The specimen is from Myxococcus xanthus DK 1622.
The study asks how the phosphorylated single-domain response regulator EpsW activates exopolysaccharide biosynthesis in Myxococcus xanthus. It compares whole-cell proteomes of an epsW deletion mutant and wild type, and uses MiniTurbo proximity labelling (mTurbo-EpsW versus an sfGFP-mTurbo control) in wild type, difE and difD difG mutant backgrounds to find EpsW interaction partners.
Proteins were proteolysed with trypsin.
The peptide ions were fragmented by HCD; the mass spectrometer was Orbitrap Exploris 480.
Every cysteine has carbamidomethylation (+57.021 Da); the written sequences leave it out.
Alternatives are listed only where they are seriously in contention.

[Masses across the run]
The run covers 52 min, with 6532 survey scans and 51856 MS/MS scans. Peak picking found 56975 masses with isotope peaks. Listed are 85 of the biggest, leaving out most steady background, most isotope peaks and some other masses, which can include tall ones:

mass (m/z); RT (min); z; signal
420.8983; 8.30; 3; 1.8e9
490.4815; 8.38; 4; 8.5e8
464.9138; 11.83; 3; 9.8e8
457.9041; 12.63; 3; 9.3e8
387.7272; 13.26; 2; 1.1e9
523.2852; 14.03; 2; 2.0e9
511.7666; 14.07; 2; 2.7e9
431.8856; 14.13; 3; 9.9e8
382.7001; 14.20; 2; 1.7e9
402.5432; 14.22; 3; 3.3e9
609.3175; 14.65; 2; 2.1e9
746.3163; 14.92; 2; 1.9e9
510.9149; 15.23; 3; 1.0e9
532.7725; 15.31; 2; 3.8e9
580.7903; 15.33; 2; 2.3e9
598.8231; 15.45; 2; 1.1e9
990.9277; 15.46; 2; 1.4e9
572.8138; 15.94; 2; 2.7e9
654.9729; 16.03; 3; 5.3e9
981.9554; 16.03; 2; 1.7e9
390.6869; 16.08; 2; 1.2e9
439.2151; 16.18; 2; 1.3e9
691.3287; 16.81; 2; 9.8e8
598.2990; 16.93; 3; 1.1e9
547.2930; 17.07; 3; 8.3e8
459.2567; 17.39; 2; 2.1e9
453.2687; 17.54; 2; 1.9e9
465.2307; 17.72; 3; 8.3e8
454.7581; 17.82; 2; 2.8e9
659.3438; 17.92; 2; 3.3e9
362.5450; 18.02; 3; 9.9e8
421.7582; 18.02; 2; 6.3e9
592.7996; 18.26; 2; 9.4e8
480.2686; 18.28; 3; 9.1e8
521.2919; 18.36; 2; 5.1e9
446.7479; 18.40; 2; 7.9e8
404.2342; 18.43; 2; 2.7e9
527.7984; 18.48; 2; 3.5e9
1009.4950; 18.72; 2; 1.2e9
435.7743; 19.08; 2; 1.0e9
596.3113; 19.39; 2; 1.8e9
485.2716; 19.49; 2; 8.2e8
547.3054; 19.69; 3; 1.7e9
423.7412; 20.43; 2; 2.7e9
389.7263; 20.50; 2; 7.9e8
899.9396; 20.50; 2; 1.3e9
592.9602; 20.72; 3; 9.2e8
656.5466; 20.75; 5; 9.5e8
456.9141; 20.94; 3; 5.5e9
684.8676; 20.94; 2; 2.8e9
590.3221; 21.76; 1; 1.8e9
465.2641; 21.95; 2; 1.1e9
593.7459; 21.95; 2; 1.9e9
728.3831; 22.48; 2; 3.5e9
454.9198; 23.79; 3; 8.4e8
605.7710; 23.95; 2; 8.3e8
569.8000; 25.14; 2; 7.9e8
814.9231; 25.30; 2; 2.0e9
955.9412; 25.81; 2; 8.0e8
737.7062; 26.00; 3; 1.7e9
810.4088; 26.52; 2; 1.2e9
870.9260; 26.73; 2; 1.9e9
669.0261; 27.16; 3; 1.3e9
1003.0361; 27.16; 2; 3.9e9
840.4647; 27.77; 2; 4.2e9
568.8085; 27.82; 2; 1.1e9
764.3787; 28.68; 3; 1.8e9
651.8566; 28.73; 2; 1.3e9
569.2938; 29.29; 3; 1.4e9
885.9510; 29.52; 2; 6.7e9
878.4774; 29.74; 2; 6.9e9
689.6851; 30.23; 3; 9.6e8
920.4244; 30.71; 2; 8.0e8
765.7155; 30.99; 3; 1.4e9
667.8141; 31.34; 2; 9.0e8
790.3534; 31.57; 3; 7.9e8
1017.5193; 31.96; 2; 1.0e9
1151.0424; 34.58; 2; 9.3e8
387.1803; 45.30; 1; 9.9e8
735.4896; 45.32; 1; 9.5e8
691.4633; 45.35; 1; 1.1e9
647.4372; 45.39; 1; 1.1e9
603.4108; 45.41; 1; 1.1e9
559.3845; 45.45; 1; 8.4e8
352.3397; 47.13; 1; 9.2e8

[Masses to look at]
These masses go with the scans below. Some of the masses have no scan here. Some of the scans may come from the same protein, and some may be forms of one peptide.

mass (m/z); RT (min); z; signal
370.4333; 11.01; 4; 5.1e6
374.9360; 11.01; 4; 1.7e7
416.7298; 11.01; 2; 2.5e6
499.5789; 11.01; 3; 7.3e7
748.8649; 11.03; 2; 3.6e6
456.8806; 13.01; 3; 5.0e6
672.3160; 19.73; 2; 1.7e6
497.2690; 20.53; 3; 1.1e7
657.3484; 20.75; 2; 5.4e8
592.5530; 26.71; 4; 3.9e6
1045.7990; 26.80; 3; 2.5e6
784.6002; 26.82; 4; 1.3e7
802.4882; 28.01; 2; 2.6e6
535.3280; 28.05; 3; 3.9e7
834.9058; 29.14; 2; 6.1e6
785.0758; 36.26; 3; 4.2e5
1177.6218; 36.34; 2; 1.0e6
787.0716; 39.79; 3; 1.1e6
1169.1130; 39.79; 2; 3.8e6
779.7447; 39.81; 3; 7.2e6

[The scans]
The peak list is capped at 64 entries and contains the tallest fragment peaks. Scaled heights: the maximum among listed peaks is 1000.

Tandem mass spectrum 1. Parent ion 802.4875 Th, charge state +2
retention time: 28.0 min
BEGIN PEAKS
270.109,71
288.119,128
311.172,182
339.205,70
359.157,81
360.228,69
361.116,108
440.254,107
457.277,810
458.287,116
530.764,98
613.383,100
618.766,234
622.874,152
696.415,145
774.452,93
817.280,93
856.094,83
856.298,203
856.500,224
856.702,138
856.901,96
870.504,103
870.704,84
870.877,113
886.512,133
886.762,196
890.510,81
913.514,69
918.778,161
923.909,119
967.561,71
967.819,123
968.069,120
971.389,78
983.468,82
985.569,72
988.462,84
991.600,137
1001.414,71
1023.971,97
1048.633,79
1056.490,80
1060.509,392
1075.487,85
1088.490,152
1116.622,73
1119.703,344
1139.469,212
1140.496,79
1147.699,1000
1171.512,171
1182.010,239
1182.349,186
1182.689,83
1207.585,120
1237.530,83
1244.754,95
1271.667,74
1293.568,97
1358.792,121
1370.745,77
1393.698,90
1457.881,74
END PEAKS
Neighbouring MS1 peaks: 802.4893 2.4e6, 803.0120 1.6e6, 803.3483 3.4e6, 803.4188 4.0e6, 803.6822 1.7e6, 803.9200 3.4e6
Matched peaks:
1147.699	b11
457.277	b4
1119.703	a11
311.172	internal VPN
622.874	b12²⁺
696.415	y13²⁺
991.600	b9
1358.792	b13
440.254	y4-NH3
613.383	b5
1244.754	b12
1048.633	b10
1457.881	b14
339.205	internal PLAG
360.228	b3
Match: VIFPRPPLAGVPNVK
Chance of being right: 0.99

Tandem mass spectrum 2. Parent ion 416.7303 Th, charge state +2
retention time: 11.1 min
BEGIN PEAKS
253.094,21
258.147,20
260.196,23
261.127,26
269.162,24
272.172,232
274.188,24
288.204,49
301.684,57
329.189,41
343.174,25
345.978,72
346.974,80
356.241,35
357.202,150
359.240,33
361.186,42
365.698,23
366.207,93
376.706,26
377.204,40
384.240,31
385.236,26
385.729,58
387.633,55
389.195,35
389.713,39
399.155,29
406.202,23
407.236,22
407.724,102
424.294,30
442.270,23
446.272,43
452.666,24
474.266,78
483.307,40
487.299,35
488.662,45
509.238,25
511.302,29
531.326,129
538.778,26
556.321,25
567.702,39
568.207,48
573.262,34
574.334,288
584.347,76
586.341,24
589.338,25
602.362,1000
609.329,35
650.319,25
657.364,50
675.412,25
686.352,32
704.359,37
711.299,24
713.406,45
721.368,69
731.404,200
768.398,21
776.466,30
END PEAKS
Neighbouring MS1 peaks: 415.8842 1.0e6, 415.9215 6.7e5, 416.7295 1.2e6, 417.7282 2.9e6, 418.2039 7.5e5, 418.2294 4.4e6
Matched peaks:
602.362	y5
731.404	y6
357.202	y6-H2O²⁺
531.326	y4
407.724	prec-H2O²⁺
366.207	y6²⁺
584.347	y5-H2O
301.684	y5²⁺
573.262	b5
686.352	b6
399.155	b4-H2O
343.174	internal ADR
260.196	y2
Match: TEADRLK
Chance of being right: 0.95

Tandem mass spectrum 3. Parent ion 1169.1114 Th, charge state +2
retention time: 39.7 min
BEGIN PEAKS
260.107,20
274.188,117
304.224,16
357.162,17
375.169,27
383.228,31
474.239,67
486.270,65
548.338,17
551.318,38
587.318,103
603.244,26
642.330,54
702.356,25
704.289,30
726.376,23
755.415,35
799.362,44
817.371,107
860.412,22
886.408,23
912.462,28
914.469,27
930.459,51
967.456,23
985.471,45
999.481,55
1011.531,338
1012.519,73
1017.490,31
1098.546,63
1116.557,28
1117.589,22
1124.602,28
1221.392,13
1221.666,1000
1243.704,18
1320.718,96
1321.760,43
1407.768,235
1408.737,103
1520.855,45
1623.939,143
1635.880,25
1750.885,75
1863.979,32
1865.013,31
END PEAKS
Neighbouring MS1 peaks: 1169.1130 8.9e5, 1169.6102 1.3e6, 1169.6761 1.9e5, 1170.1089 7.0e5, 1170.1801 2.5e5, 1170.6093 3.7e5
Matched peaks:
1221.666	y11
1011.531	y9
1407.768	y13
274.188	y2
817.371	b7
587.318	b5
1320.718	y12
1750.885	b16
474.239	b4
486.270	y4
1098.546	b10-H2O
999.481	b9-H2O
930.459	b8
1520.855	y14
799.362	b7-H2O
1863.979	y17
1017.490	b9
912.462	b8-H2O
1116.557	b10
1124.602	y10
914.469	y8
375.169	b3
702.356	b6
1635.880	y15
260.107	internal CV
357.162	b3-H2O
Match: LTCVIDDISVPLPPMVTPDVR
Chance of being right: 0.99

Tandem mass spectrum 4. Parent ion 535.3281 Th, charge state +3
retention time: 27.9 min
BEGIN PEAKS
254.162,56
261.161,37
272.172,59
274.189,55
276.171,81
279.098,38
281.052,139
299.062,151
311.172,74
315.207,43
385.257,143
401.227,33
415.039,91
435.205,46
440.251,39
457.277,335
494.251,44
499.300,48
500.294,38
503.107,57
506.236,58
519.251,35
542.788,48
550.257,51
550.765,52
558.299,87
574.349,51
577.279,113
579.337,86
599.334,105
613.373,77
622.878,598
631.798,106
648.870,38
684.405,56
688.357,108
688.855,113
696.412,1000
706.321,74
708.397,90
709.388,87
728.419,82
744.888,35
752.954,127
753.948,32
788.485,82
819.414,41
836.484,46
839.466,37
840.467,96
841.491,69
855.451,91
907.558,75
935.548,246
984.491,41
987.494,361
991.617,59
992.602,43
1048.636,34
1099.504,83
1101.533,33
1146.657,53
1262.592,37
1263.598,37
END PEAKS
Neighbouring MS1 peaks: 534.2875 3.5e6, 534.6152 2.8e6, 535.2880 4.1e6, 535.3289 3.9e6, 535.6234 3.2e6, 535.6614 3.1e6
Same neutral mass as scan 1, in a different charge state and at about the same time. Shared peaks include that scan's b4, b5, b9, b10, b12²⁺ and y13²⁺.
Matched peaks:
696.412	y13²⁺
622.878	b12²⁺
457.277	b4
752.954	y14²⁺
613.373	b5
311.172	internal VPN
991.617	b9
684.405	y7
574.349	b11²⁺
440.251	y4-NH3
1048.636	b10
401.227	internal FPR
Match: VIFPRPPLAGVPNVK
Chance of being right: 0.99
Probably co-isolated: ILLYDEFEGHPLR/3 at m/z 534.62, with y3 385.257, y5 579.337, y7 855.451, y8 984.491

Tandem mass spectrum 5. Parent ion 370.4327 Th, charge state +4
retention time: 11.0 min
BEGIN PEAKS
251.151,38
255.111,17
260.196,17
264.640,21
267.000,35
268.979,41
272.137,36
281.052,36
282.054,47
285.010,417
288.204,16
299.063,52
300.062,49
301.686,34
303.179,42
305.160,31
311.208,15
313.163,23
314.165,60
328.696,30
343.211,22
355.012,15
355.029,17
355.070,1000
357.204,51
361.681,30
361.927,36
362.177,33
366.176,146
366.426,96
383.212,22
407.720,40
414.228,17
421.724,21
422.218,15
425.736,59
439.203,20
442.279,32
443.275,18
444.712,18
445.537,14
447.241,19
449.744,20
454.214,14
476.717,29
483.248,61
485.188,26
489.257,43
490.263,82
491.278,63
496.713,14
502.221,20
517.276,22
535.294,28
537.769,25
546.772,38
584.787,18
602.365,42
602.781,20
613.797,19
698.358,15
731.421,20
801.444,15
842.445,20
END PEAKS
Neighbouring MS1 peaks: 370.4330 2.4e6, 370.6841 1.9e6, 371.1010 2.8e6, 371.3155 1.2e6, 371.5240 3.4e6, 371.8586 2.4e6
Matched peaks:
366.176	prec-NH3⁴⁺
366.426	prec-NH3⁴⁺ 13C
357.204	y6²⁺
489.257	y8²⁺
602.365	y5
407.720	y7²⁺
546.772	y9²⁺
301.686	y5²⁺
485.188	b4-NH3
537.769	y9-H2O²⁺
502.221	b4
602.781	y10-NH3²⁺
260.196	y2
Match: KEEDYTE[Dehydrated]ADRLK
Chance of being right: 0.30
Close rivals: KEEDYT[Dehydrated]EADRLK (confidence 0.10)
The site of the modification is ambiguous.

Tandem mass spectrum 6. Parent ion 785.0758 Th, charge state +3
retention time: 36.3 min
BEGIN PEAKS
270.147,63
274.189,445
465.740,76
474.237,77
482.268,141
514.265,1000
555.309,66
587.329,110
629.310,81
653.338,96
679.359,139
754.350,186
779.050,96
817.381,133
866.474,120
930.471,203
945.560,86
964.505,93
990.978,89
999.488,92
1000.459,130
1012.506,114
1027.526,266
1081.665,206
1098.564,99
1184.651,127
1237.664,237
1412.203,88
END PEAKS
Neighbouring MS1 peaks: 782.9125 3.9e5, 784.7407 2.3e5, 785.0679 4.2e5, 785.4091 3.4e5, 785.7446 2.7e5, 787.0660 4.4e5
Compared with scan 3, this peptide measures about 16.00 Da heavier. Recurring here: scan 3's b4, b5, b7, b8 and y2. Moved by the same mass: scan 3's y9 to 1027.526, y11 to 1237.664.
Matched peaks:
514.265	y9²⁺
274.189	y2
1027.526	y9
1237.664	y11
930.471	b8
482.268	y9-CH4SO²⁺
817.381	b7
866.474	y8-CH4SO
587.329	b5
1098.564	b10-H2O
999.488	b9-H2O
474.237	b4
465.740	y8²⁺
Match: LTCVIDDISVPLPPM[Oxidation]VTPDVR
Chance of being right: 0.90

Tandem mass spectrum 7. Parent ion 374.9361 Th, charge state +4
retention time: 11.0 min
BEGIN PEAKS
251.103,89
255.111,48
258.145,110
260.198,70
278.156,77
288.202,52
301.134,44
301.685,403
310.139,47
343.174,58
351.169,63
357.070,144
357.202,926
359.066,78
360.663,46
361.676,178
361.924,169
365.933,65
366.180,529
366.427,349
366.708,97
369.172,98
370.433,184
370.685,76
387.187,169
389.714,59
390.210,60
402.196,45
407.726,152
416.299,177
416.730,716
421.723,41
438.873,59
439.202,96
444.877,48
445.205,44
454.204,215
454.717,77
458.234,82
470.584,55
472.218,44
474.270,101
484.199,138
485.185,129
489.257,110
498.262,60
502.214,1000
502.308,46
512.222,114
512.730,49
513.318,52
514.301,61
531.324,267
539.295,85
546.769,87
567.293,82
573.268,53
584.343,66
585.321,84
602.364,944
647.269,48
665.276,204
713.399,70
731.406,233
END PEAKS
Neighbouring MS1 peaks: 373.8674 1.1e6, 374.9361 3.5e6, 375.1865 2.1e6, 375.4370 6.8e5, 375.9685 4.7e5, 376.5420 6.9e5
Relative to scan 2, this peptide measures about 664.27 Da heavier. The two peak together, so the shorter may have broken off the longer in the ion source. Shared peaks include that scan's y2, y4, y5, y5²⁺ and y6.
Matched peaks:
502.214	b4
602.364	y5
357.202	y6-H2O²⁺
416.730	y7²⁺
301.685	y5²⁺
531.324	y4
731.406	y6
665.276	b5
370.433	prec-H2O⁴⁺
416.299	y3
387.187	b3
407.726	y7-H2O²⁺
485.185	b4-NH3
489.257	y8-H2O²⁺
258.145	b2
546.769	y9-H2O²⁺
278.156	y7³⁺
370.685	prec-H2O⁴⁺ 13C
713.399	y6-H2O
260.198	y2
514.301	y4-NH3
498.262	y8²⁺
343.174	internal ADR
513.318	y4-H2O
647.269	b5-H2O
472.218	internal EADR
Match: KEEDYTEADRLK
Chance of being right: 0.99

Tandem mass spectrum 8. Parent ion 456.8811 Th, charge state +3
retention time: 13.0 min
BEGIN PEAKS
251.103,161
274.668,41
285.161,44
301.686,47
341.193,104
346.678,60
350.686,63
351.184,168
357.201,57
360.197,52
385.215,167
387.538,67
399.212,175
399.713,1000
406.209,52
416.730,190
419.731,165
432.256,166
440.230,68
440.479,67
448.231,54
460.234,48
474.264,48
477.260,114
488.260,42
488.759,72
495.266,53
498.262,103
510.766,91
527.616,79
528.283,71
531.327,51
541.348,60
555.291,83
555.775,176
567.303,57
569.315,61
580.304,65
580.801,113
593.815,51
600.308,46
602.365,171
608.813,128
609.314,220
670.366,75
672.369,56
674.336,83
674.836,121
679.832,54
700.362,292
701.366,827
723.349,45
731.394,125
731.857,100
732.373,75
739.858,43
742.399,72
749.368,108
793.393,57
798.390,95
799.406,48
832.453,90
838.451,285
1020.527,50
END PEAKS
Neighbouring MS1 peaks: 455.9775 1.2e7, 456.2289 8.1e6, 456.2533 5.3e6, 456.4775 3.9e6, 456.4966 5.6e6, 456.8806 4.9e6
Compared with scan 7, the neutral mass is about 128.09 Da lighter. The peaks in common include that scan's y4, y5, y5²⁺, y7²⁺ and y8²⁺.
Matched peaks:
416.730	y7²⁺
555.775	y9²⁺
602.365	y5
498.262	y8²⁺
832.453	y7
357.201	y6-H2O²⁺
531.327	y4
301.686	y5²⁺
Match: EEDYTEADRLK
Chance of being right: 0.90
Probably co-isolated: M[Oxidation]VINMGPSHPATHGTVR/4 at m/z 455.98, with b3 360.197, y4 432.256, y5 569.315, y6 670.366, y8 838.451

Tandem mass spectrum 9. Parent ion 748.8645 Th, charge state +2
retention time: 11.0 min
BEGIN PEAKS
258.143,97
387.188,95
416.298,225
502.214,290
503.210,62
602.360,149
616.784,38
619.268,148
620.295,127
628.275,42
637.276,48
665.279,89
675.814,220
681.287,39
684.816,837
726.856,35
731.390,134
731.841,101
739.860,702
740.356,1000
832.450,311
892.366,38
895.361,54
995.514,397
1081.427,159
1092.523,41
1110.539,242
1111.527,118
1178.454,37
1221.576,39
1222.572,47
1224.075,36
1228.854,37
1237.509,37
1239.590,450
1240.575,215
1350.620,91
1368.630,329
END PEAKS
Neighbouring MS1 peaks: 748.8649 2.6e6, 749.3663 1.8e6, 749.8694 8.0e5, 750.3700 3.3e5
Same neutral mass as scan 7, at another charge and at about the same time. The peaks in common include scan 7's b2, b3, b4, b5, y3 and y5.
Matched peaks:
740.356	prec-NH3²⁺
684.816	y11²⁺
739.860	prec-H2O²⁺
1239.590	y10
995.514	y8
1368.630	y11
832.450	y7
502.214	b4
1110.539	y9
416.298	y3
675.814	b11²⁺
1081.427	b9
602.360	y5
619.268	b10²⁺
620.295	y10²⁺
258.143	b2
387.188	b3
1350.620	b11
665.279	b5
895.361	b7
1222.572	y10-NH3
1092.523	y9-H2O
1221.576	y10-H2O
Match: KEEDYTEADRLK
Chance of being right: 0.99

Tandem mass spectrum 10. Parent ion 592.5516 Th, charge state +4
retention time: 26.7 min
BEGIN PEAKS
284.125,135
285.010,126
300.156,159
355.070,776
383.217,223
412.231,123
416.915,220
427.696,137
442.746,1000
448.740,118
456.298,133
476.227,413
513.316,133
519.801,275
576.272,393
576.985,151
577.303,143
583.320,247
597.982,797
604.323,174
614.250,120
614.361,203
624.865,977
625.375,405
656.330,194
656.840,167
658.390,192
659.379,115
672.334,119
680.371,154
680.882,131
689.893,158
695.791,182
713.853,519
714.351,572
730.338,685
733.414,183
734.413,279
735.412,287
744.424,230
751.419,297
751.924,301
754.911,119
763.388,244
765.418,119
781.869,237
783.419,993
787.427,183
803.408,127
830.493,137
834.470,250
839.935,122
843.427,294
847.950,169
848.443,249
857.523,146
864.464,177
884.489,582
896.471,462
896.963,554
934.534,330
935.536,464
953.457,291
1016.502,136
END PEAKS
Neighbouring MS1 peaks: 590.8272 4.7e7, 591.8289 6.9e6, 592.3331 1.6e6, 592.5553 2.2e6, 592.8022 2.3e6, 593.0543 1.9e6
Matched peaks:
783.419	y14²⁺
624.865	y11²⁺
597.982	y16³⁺
884.489	y8-NH3
896.471	y16²⁺
476.227	y4
576.272	b5
751.924	y14-CH4SO²⁺ 13C
751.419	y14-CH4SO²⁺
519.801	y9²⁺
416.915	y11³⁺
864.464	y16-CH4SO²⁺
604.323	y5
847.950	y15²⁺
680.371	y12-H2O²⁺
830.493	y7
284.125	internal PEG
680.882	y12-NH3²⁺
412.231	y4-CH4SO
754.911	y13²⁺
Match: YAINNPEGMEPLHALLKPGM[Oxidation]R
Chance of being right: 0.90

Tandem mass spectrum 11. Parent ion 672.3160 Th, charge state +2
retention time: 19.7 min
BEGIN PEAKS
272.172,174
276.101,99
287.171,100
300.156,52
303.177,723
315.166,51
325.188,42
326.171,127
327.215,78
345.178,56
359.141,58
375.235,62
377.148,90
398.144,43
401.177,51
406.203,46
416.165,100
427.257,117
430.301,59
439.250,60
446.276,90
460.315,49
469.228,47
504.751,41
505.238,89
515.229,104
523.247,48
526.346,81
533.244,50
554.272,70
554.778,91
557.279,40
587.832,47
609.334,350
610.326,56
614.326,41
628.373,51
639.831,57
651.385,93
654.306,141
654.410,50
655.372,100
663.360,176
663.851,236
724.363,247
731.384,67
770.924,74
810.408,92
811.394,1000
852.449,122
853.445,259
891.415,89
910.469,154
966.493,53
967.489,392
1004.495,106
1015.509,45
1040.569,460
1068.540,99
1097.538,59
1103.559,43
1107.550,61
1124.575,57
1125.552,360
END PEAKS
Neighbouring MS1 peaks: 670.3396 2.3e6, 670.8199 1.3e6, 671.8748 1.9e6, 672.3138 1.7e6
Matched peaks:
811.394	y7
967.489	y9
1125.552	y11
609.334	y5
724.363	y6
910.469	y8
515.229	b6-H2O
416.165	b5-H2O
276.101	b3
1068.540	y10
554.778	y11-H2O²⁺ 13C
446.276	y4
377.148	b4
554.272	y11-H2O²⁺
375.235	y3
1107.550	y11-H2O
359.141	b4-H2O
345.178	internal TGVS
315.166	internal GTGV
533.244	b6
406.203	y7²⁺
Match: SMGTGVSN[Deamidated]YASLR
Chance of being right: 0.99

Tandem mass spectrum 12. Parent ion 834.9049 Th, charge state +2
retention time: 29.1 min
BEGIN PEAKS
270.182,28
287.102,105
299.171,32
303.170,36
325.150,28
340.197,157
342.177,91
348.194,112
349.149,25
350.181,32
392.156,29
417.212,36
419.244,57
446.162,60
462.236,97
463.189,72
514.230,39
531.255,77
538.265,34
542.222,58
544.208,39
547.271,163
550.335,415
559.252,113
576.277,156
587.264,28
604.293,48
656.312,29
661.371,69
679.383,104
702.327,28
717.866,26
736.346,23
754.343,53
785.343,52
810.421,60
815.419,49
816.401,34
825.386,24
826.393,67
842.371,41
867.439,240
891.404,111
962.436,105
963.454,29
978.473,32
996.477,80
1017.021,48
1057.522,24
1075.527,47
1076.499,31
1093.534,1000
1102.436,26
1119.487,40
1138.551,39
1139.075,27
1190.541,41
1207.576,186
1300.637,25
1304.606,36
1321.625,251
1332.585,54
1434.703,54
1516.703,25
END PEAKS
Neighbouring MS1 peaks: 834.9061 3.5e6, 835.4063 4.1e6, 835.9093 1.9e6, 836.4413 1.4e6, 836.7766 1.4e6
Matched peaks:
1093.534	y10
550.335	y5
1321.625	y12
867.439	y8
1207.576	y11
547.271	y10²⁺
340.197	y3
576.277	b5
559.252	b5-NH3
348.194	b3
679.383	y6
462.236	b4
342.177	internal INN
996.477	y9
661.371	y6-H2O
826.393	prec-NH3²⁺
810.421	y7
419.244	internal PLHA
1434.703	y13
785.343	b7-NH3
604.293	y11²⁺
1075.527	y10-H2O
1190.541	y11-NH3
842.371	b8-NH3
1119.487	b10
544.208	internal PEGME
1304.606	y12-NH3
538.265	y10-H2O²⁺
299.171	internal AIN
978.473	y9-H2O
656.312	b6-NH3
Match: YAINNPEGMEPLHAL
Chance of being right: 0.99

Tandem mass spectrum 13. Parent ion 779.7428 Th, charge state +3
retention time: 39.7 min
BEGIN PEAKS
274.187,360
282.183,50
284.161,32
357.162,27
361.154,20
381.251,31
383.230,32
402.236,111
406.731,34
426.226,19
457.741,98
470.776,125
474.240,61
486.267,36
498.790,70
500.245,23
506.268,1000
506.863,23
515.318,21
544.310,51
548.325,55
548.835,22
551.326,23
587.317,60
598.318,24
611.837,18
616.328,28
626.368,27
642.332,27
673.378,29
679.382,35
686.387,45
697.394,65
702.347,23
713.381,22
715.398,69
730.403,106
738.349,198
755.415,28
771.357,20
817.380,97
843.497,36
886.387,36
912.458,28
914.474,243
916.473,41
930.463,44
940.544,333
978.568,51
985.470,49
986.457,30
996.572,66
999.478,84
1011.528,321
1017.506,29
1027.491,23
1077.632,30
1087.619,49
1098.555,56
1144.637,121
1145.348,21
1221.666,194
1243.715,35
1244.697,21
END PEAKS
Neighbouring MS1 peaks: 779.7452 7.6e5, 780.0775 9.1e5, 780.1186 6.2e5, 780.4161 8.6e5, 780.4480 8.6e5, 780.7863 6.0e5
Same neutral mass as scan 3, at another charge and at about the same time. Recurring here: scan 3's b7, b8, b9, y2, y4, y8, y9 and y11.
Matched peaks:
506.268	y9²⁺
274.187	y2
1011.528	y9
914.474	y8
1221.666	y11
457.741	y8²⁺
817.380	b7
999.478	b9-H2O
474.240	b4
587.317	b5
1098.555	b10-H2O
686.387	y6
930.463	b8
486.267	y4
284.161	internal SVP
1017.506	b9
912.458	b8-H2O
357.162	b3-H2O
702.347	b6
361.154	internal TCV
Match: LTCVIDDISVPLPPMVTPDVR
Chance of being right: 0.99
Probably co-isolated: VLAGSSTVPIAVVGFPLGASLPSAK/3 at m/z 780.12, with y4 402.236, y5 515.318, b7 616.328, b8 715.398, y9 843.497, y10 940.544, b11 996.572, y11 1087.619, y12 1144.637

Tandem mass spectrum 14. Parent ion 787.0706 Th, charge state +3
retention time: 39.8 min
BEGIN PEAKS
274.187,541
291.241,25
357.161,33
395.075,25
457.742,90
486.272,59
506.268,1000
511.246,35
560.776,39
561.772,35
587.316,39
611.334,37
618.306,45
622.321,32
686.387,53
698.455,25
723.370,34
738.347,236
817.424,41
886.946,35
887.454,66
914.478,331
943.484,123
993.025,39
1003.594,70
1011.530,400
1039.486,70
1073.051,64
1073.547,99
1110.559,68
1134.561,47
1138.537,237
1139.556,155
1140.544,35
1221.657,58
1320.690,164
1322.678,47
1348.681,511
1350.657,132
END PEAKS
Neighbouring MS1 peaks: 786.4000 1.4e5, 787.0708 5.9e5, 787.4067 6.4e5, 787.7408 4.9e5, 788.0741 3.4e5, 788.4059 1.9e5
Against scan 3, the neutral mass is about 21.98 Da heavier. The peaks in common include that scan's b5, y2, y4, y8, y9 and y11. Shifted by that mass: that scan's b9 to 1039.486, b10 to 1138.537.
Matched peaks:
506.268	y9²⁺
274.187	y2
1348.681	b12
1011.530	y9
914.478	y8
1138.537	b10
1320.690	a12
943.484	y17²⁺
1073.547	y19²⁺ 13C
457.742	y8²⁺
1039.486	b9
887.454	y16²⁺ 13C
1073.051	y19²⁺
486.272	y4
1221.657	y11
686.387	y6
817.424	y7
993.025	y18²⁺
587.316	b5
611.334	y11²⁺
886.946	y16²⁺
357.161	b3-H2O
Match: LTCVIDDISVPLPPMVTPDVR plus a sodium ion in place of a proton (+21.982 Da), site not determined
Chance of being right: 0.90

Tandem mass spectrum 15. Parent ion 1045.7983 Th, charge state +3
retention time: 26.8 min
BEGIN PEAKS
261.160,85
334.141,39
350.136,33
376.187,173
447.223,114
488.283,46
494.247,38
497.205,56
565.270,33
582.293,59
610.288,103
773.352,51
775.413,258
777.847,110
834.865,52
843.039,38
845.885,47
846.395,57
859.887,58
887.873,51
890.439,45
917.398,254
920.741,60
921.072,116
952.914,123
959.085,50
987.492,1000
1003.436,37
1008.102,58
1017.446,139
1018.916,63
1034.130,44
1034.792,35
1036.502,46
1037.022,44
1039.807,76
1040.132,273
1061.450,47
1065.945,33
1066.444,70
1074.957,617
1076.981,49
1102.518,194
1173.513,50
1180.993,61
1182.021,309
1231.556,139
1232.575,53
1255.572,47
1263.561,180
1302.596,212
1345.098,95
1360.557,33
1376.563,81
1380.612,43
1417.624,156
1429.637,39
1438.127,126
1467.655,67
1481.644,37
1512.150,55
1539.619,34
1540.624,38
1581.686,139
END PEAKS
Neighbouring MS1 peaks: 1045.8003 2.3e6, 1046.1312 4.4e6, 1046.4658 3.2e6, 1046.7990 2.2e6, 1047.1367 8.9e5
Matched peaks:
987.492	y9
1074.957	b17²⁺
1182.021	y20²⁺
1040.132	prec-NH3³⁺
775.413	y7
917.398	b14²⁺
1302.596	y12
1102.518	y10
1263.561	y21²⁺
376.187	b3
1417.624	y13
1231.556	y11
1017.446	b16²⁺
1581.686	b12
1438.127	y24²⁺
952.914	b15²⁺
921.072	y23³⁺ 13C
447.223	b4
777.847	y14²⁺
610.288	b5
1345.098	y22²⁺
261.160	b2
1039.807	prec-H2O³⁺
1066.444	b17-NH3²⁺
1467.655	b11
1180.993	b19²⁺
920.741	y23³⁺
582.293	a5
1008.102	y25³⁺
859.887	b13²⁺
497.205	internal FDAY
834.865	y15²⁺
773.352	b6
959.085	y24³⁺
1173.513	y20-NH3²⁺
488.283	y4
890.439	y8
1380.612	y23²⁺
334.141	internal FDA
494.247	y9²⁺
1065.945	b17-H2O²⁺
350.136	internal DAY
Match: IFDAYYPDRYYNHDAEDPDGMVALER
Chance of being right: 0.99

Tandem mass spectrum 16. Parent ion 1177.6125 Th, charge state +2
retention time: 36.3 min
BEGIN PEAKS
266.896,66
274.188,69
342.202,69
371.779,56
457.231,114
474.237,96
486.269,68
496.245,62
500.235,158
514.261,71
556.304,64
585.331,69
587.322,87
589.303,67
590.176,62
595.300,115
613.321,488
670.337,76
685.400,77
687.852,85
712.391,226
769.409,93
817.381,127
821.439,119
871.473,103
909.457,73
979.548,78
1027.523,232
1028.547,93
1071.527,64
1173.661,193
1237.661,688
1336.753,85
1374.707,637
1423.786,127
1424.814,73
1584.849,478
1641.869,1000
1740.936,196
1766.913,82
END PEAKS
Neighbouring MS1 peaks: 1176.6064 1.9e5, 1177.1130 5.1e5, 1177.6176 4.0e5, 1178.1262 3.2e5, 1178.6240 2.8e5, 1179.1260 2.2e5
Matched peaks:
1237.661	y11
1027.523	y9
712.391	y13²⁺
1173.661	y11-CH4SO
1423.786	y13
817.381	b7
457.231	internal IDDI
474.237	b4
587.322	b5
1336.753	y12
1766.913	b16
274.188	y2
486.269	y4
Match: LTCVIDDISVPLPPM[Oxidation]VTPDVR with an M+1 precursor
Chance of being right: 0.98

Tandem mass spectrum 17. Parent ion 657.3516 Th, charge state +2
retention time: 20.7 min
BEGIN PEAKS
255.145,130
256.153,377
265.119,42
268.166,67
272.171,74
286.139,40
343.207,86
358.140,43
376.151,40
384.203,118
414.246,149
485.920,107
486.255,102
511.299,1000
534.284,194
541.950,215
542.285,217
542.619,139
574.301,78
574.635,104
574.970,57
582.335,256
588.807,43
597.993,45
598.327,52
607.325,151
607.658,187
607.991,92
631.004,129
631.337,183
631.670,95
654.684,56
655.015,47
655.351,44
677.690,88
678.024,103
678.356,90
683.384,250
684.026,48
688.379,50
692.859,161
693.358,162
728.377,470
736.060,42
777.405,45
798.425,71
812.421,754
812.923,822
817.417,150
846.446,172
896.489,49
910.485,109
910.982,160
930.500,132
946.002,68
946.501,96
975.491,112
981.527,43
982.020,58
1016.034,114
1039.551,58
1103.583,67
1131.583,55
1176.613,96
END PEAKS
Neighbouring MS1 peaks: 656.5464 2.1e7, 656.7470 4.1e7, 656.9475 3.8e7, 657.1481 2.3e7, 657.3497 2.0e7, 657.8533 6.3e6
Matched peaks:
534.284	y9²⁺
817.417	y7
930.500	y8
384.203	b3
798.425	b7
688.379	y6
Match: VFHIETALNNR
Chance of being right: 0.90
Probably co-isolated: RGQGPETTIVHHAAPAPVAASVGVEYTAPAAPR/5 at m/z 656.55, with y2 272.171, y3 343.207, y4 414.246, y5 511.299, y6 582.335, y7 683.384, y8 846.446, y9 975.491, b10 1039.551, y11 1131.583, b11 1176.613

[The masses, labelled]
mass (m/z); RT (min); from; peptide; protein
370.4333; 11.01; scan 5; KEEDYTE[Dehydrated]ADRLK (only a guess); LarA-like N-terminal domain-containing protein (Q1DC42), if the peptide is right
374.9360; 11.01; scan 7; KEEDYTEADRLK; LarA-like N-terminal domain-containing protein (Q1DC42)
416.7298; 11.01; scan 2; TEADRLK; LarA-like N-terminal domain-containing protein (Q1DC42)
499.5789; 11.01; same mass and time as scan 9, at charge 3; KEEDYTEADRLK; LarA-like N-terminal domain-containing protein (Q1DC42)
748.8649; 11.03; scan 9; KEEDYTEADRLK; LarA-like N-terminal domain-containing protein (Q1DC42)
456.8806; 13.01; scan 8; EEDYTEADRLK; LarA-like N-terminal domain-containing protein (Q1DC42)
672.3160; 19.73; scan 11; SMGTGVSN[Deamidated]YASLR; LarA-like N-terminal domain-containing protein (Q1DC42)
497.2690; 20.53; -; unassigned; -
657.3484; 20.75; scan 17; VFHIETALNNR; LarA-like N-terminal domain-containing protein (Q1DC42)
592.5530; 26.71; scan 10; YAINNPEGMEPLHALLKPGM[Oxidation]R; LarA-like N-terminal domain-containing protein (Q1DC42)
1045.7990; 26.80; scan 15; IFDAYYPDRYYNHDAEDPDGMVALER; LarA-like N-terminal domain-containing protein (Q1DC42)
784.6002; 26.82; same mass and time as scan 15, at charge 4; IFDAYYPDRYYNHDAEDPDGMVALER; LarA-like N-terminal domain-containing protein (Q1DC42)
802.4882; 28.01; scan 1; VIFPRPPLAGVPNVK; LarA-like N-terminal domain-containing protein (Q1DC42)
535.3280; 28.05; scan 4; VIFPRPPLAGVPNVK; LarA-like N-terminal domain-containing protein (Q1DC42)
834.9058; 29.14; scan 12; YAINNPEGMEPLHAL; LarA-like N-terminal domain-containing protein (Q1DC42)
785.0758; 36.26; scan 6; LTCVIDDISVPLPPM[Oxidation]VTPDVR; LarA-like N-terminal domain-containing protein (Q1DC42)
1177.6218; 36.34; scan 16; LTCVIDDISVPLPPM[Oxidation]VTPDVR with an M+1 precursor; LarA-like N-terminal domain-containing protein (Q1DC42)
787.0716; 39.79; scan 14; LTCVIDDISVPLPPMVTPDVR with a sodium ion in place of a proton (+21.982 Da) (unlocalised); LarA-like N-terminal domain-containing protein (Q1DC42)
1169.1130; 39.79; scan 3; LTCVIDDISVPLPPMVTPDVR; LarA-like N-terminal domain-containing protein (Q1DC42)
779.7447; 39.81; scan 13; LTCVIDDISVPLPPMVTPDVR; LarA-like N-terminal domain-containing protein (Q1DC42)

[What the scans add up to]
- Scans 1, 2, 3, 4, 6, 7, 8, 9, 10, 11, 12, 13, 14, 15, 16 and 17: 10 peptides of LarA-like N-terminal domain-containing protein (MXAN_1529, Q1DC42). These scans cover residues 46-60, 65-106, 150-175, 210-222, 261-271 and 283-294 of its 536 residues. Scan 5 may belong here too.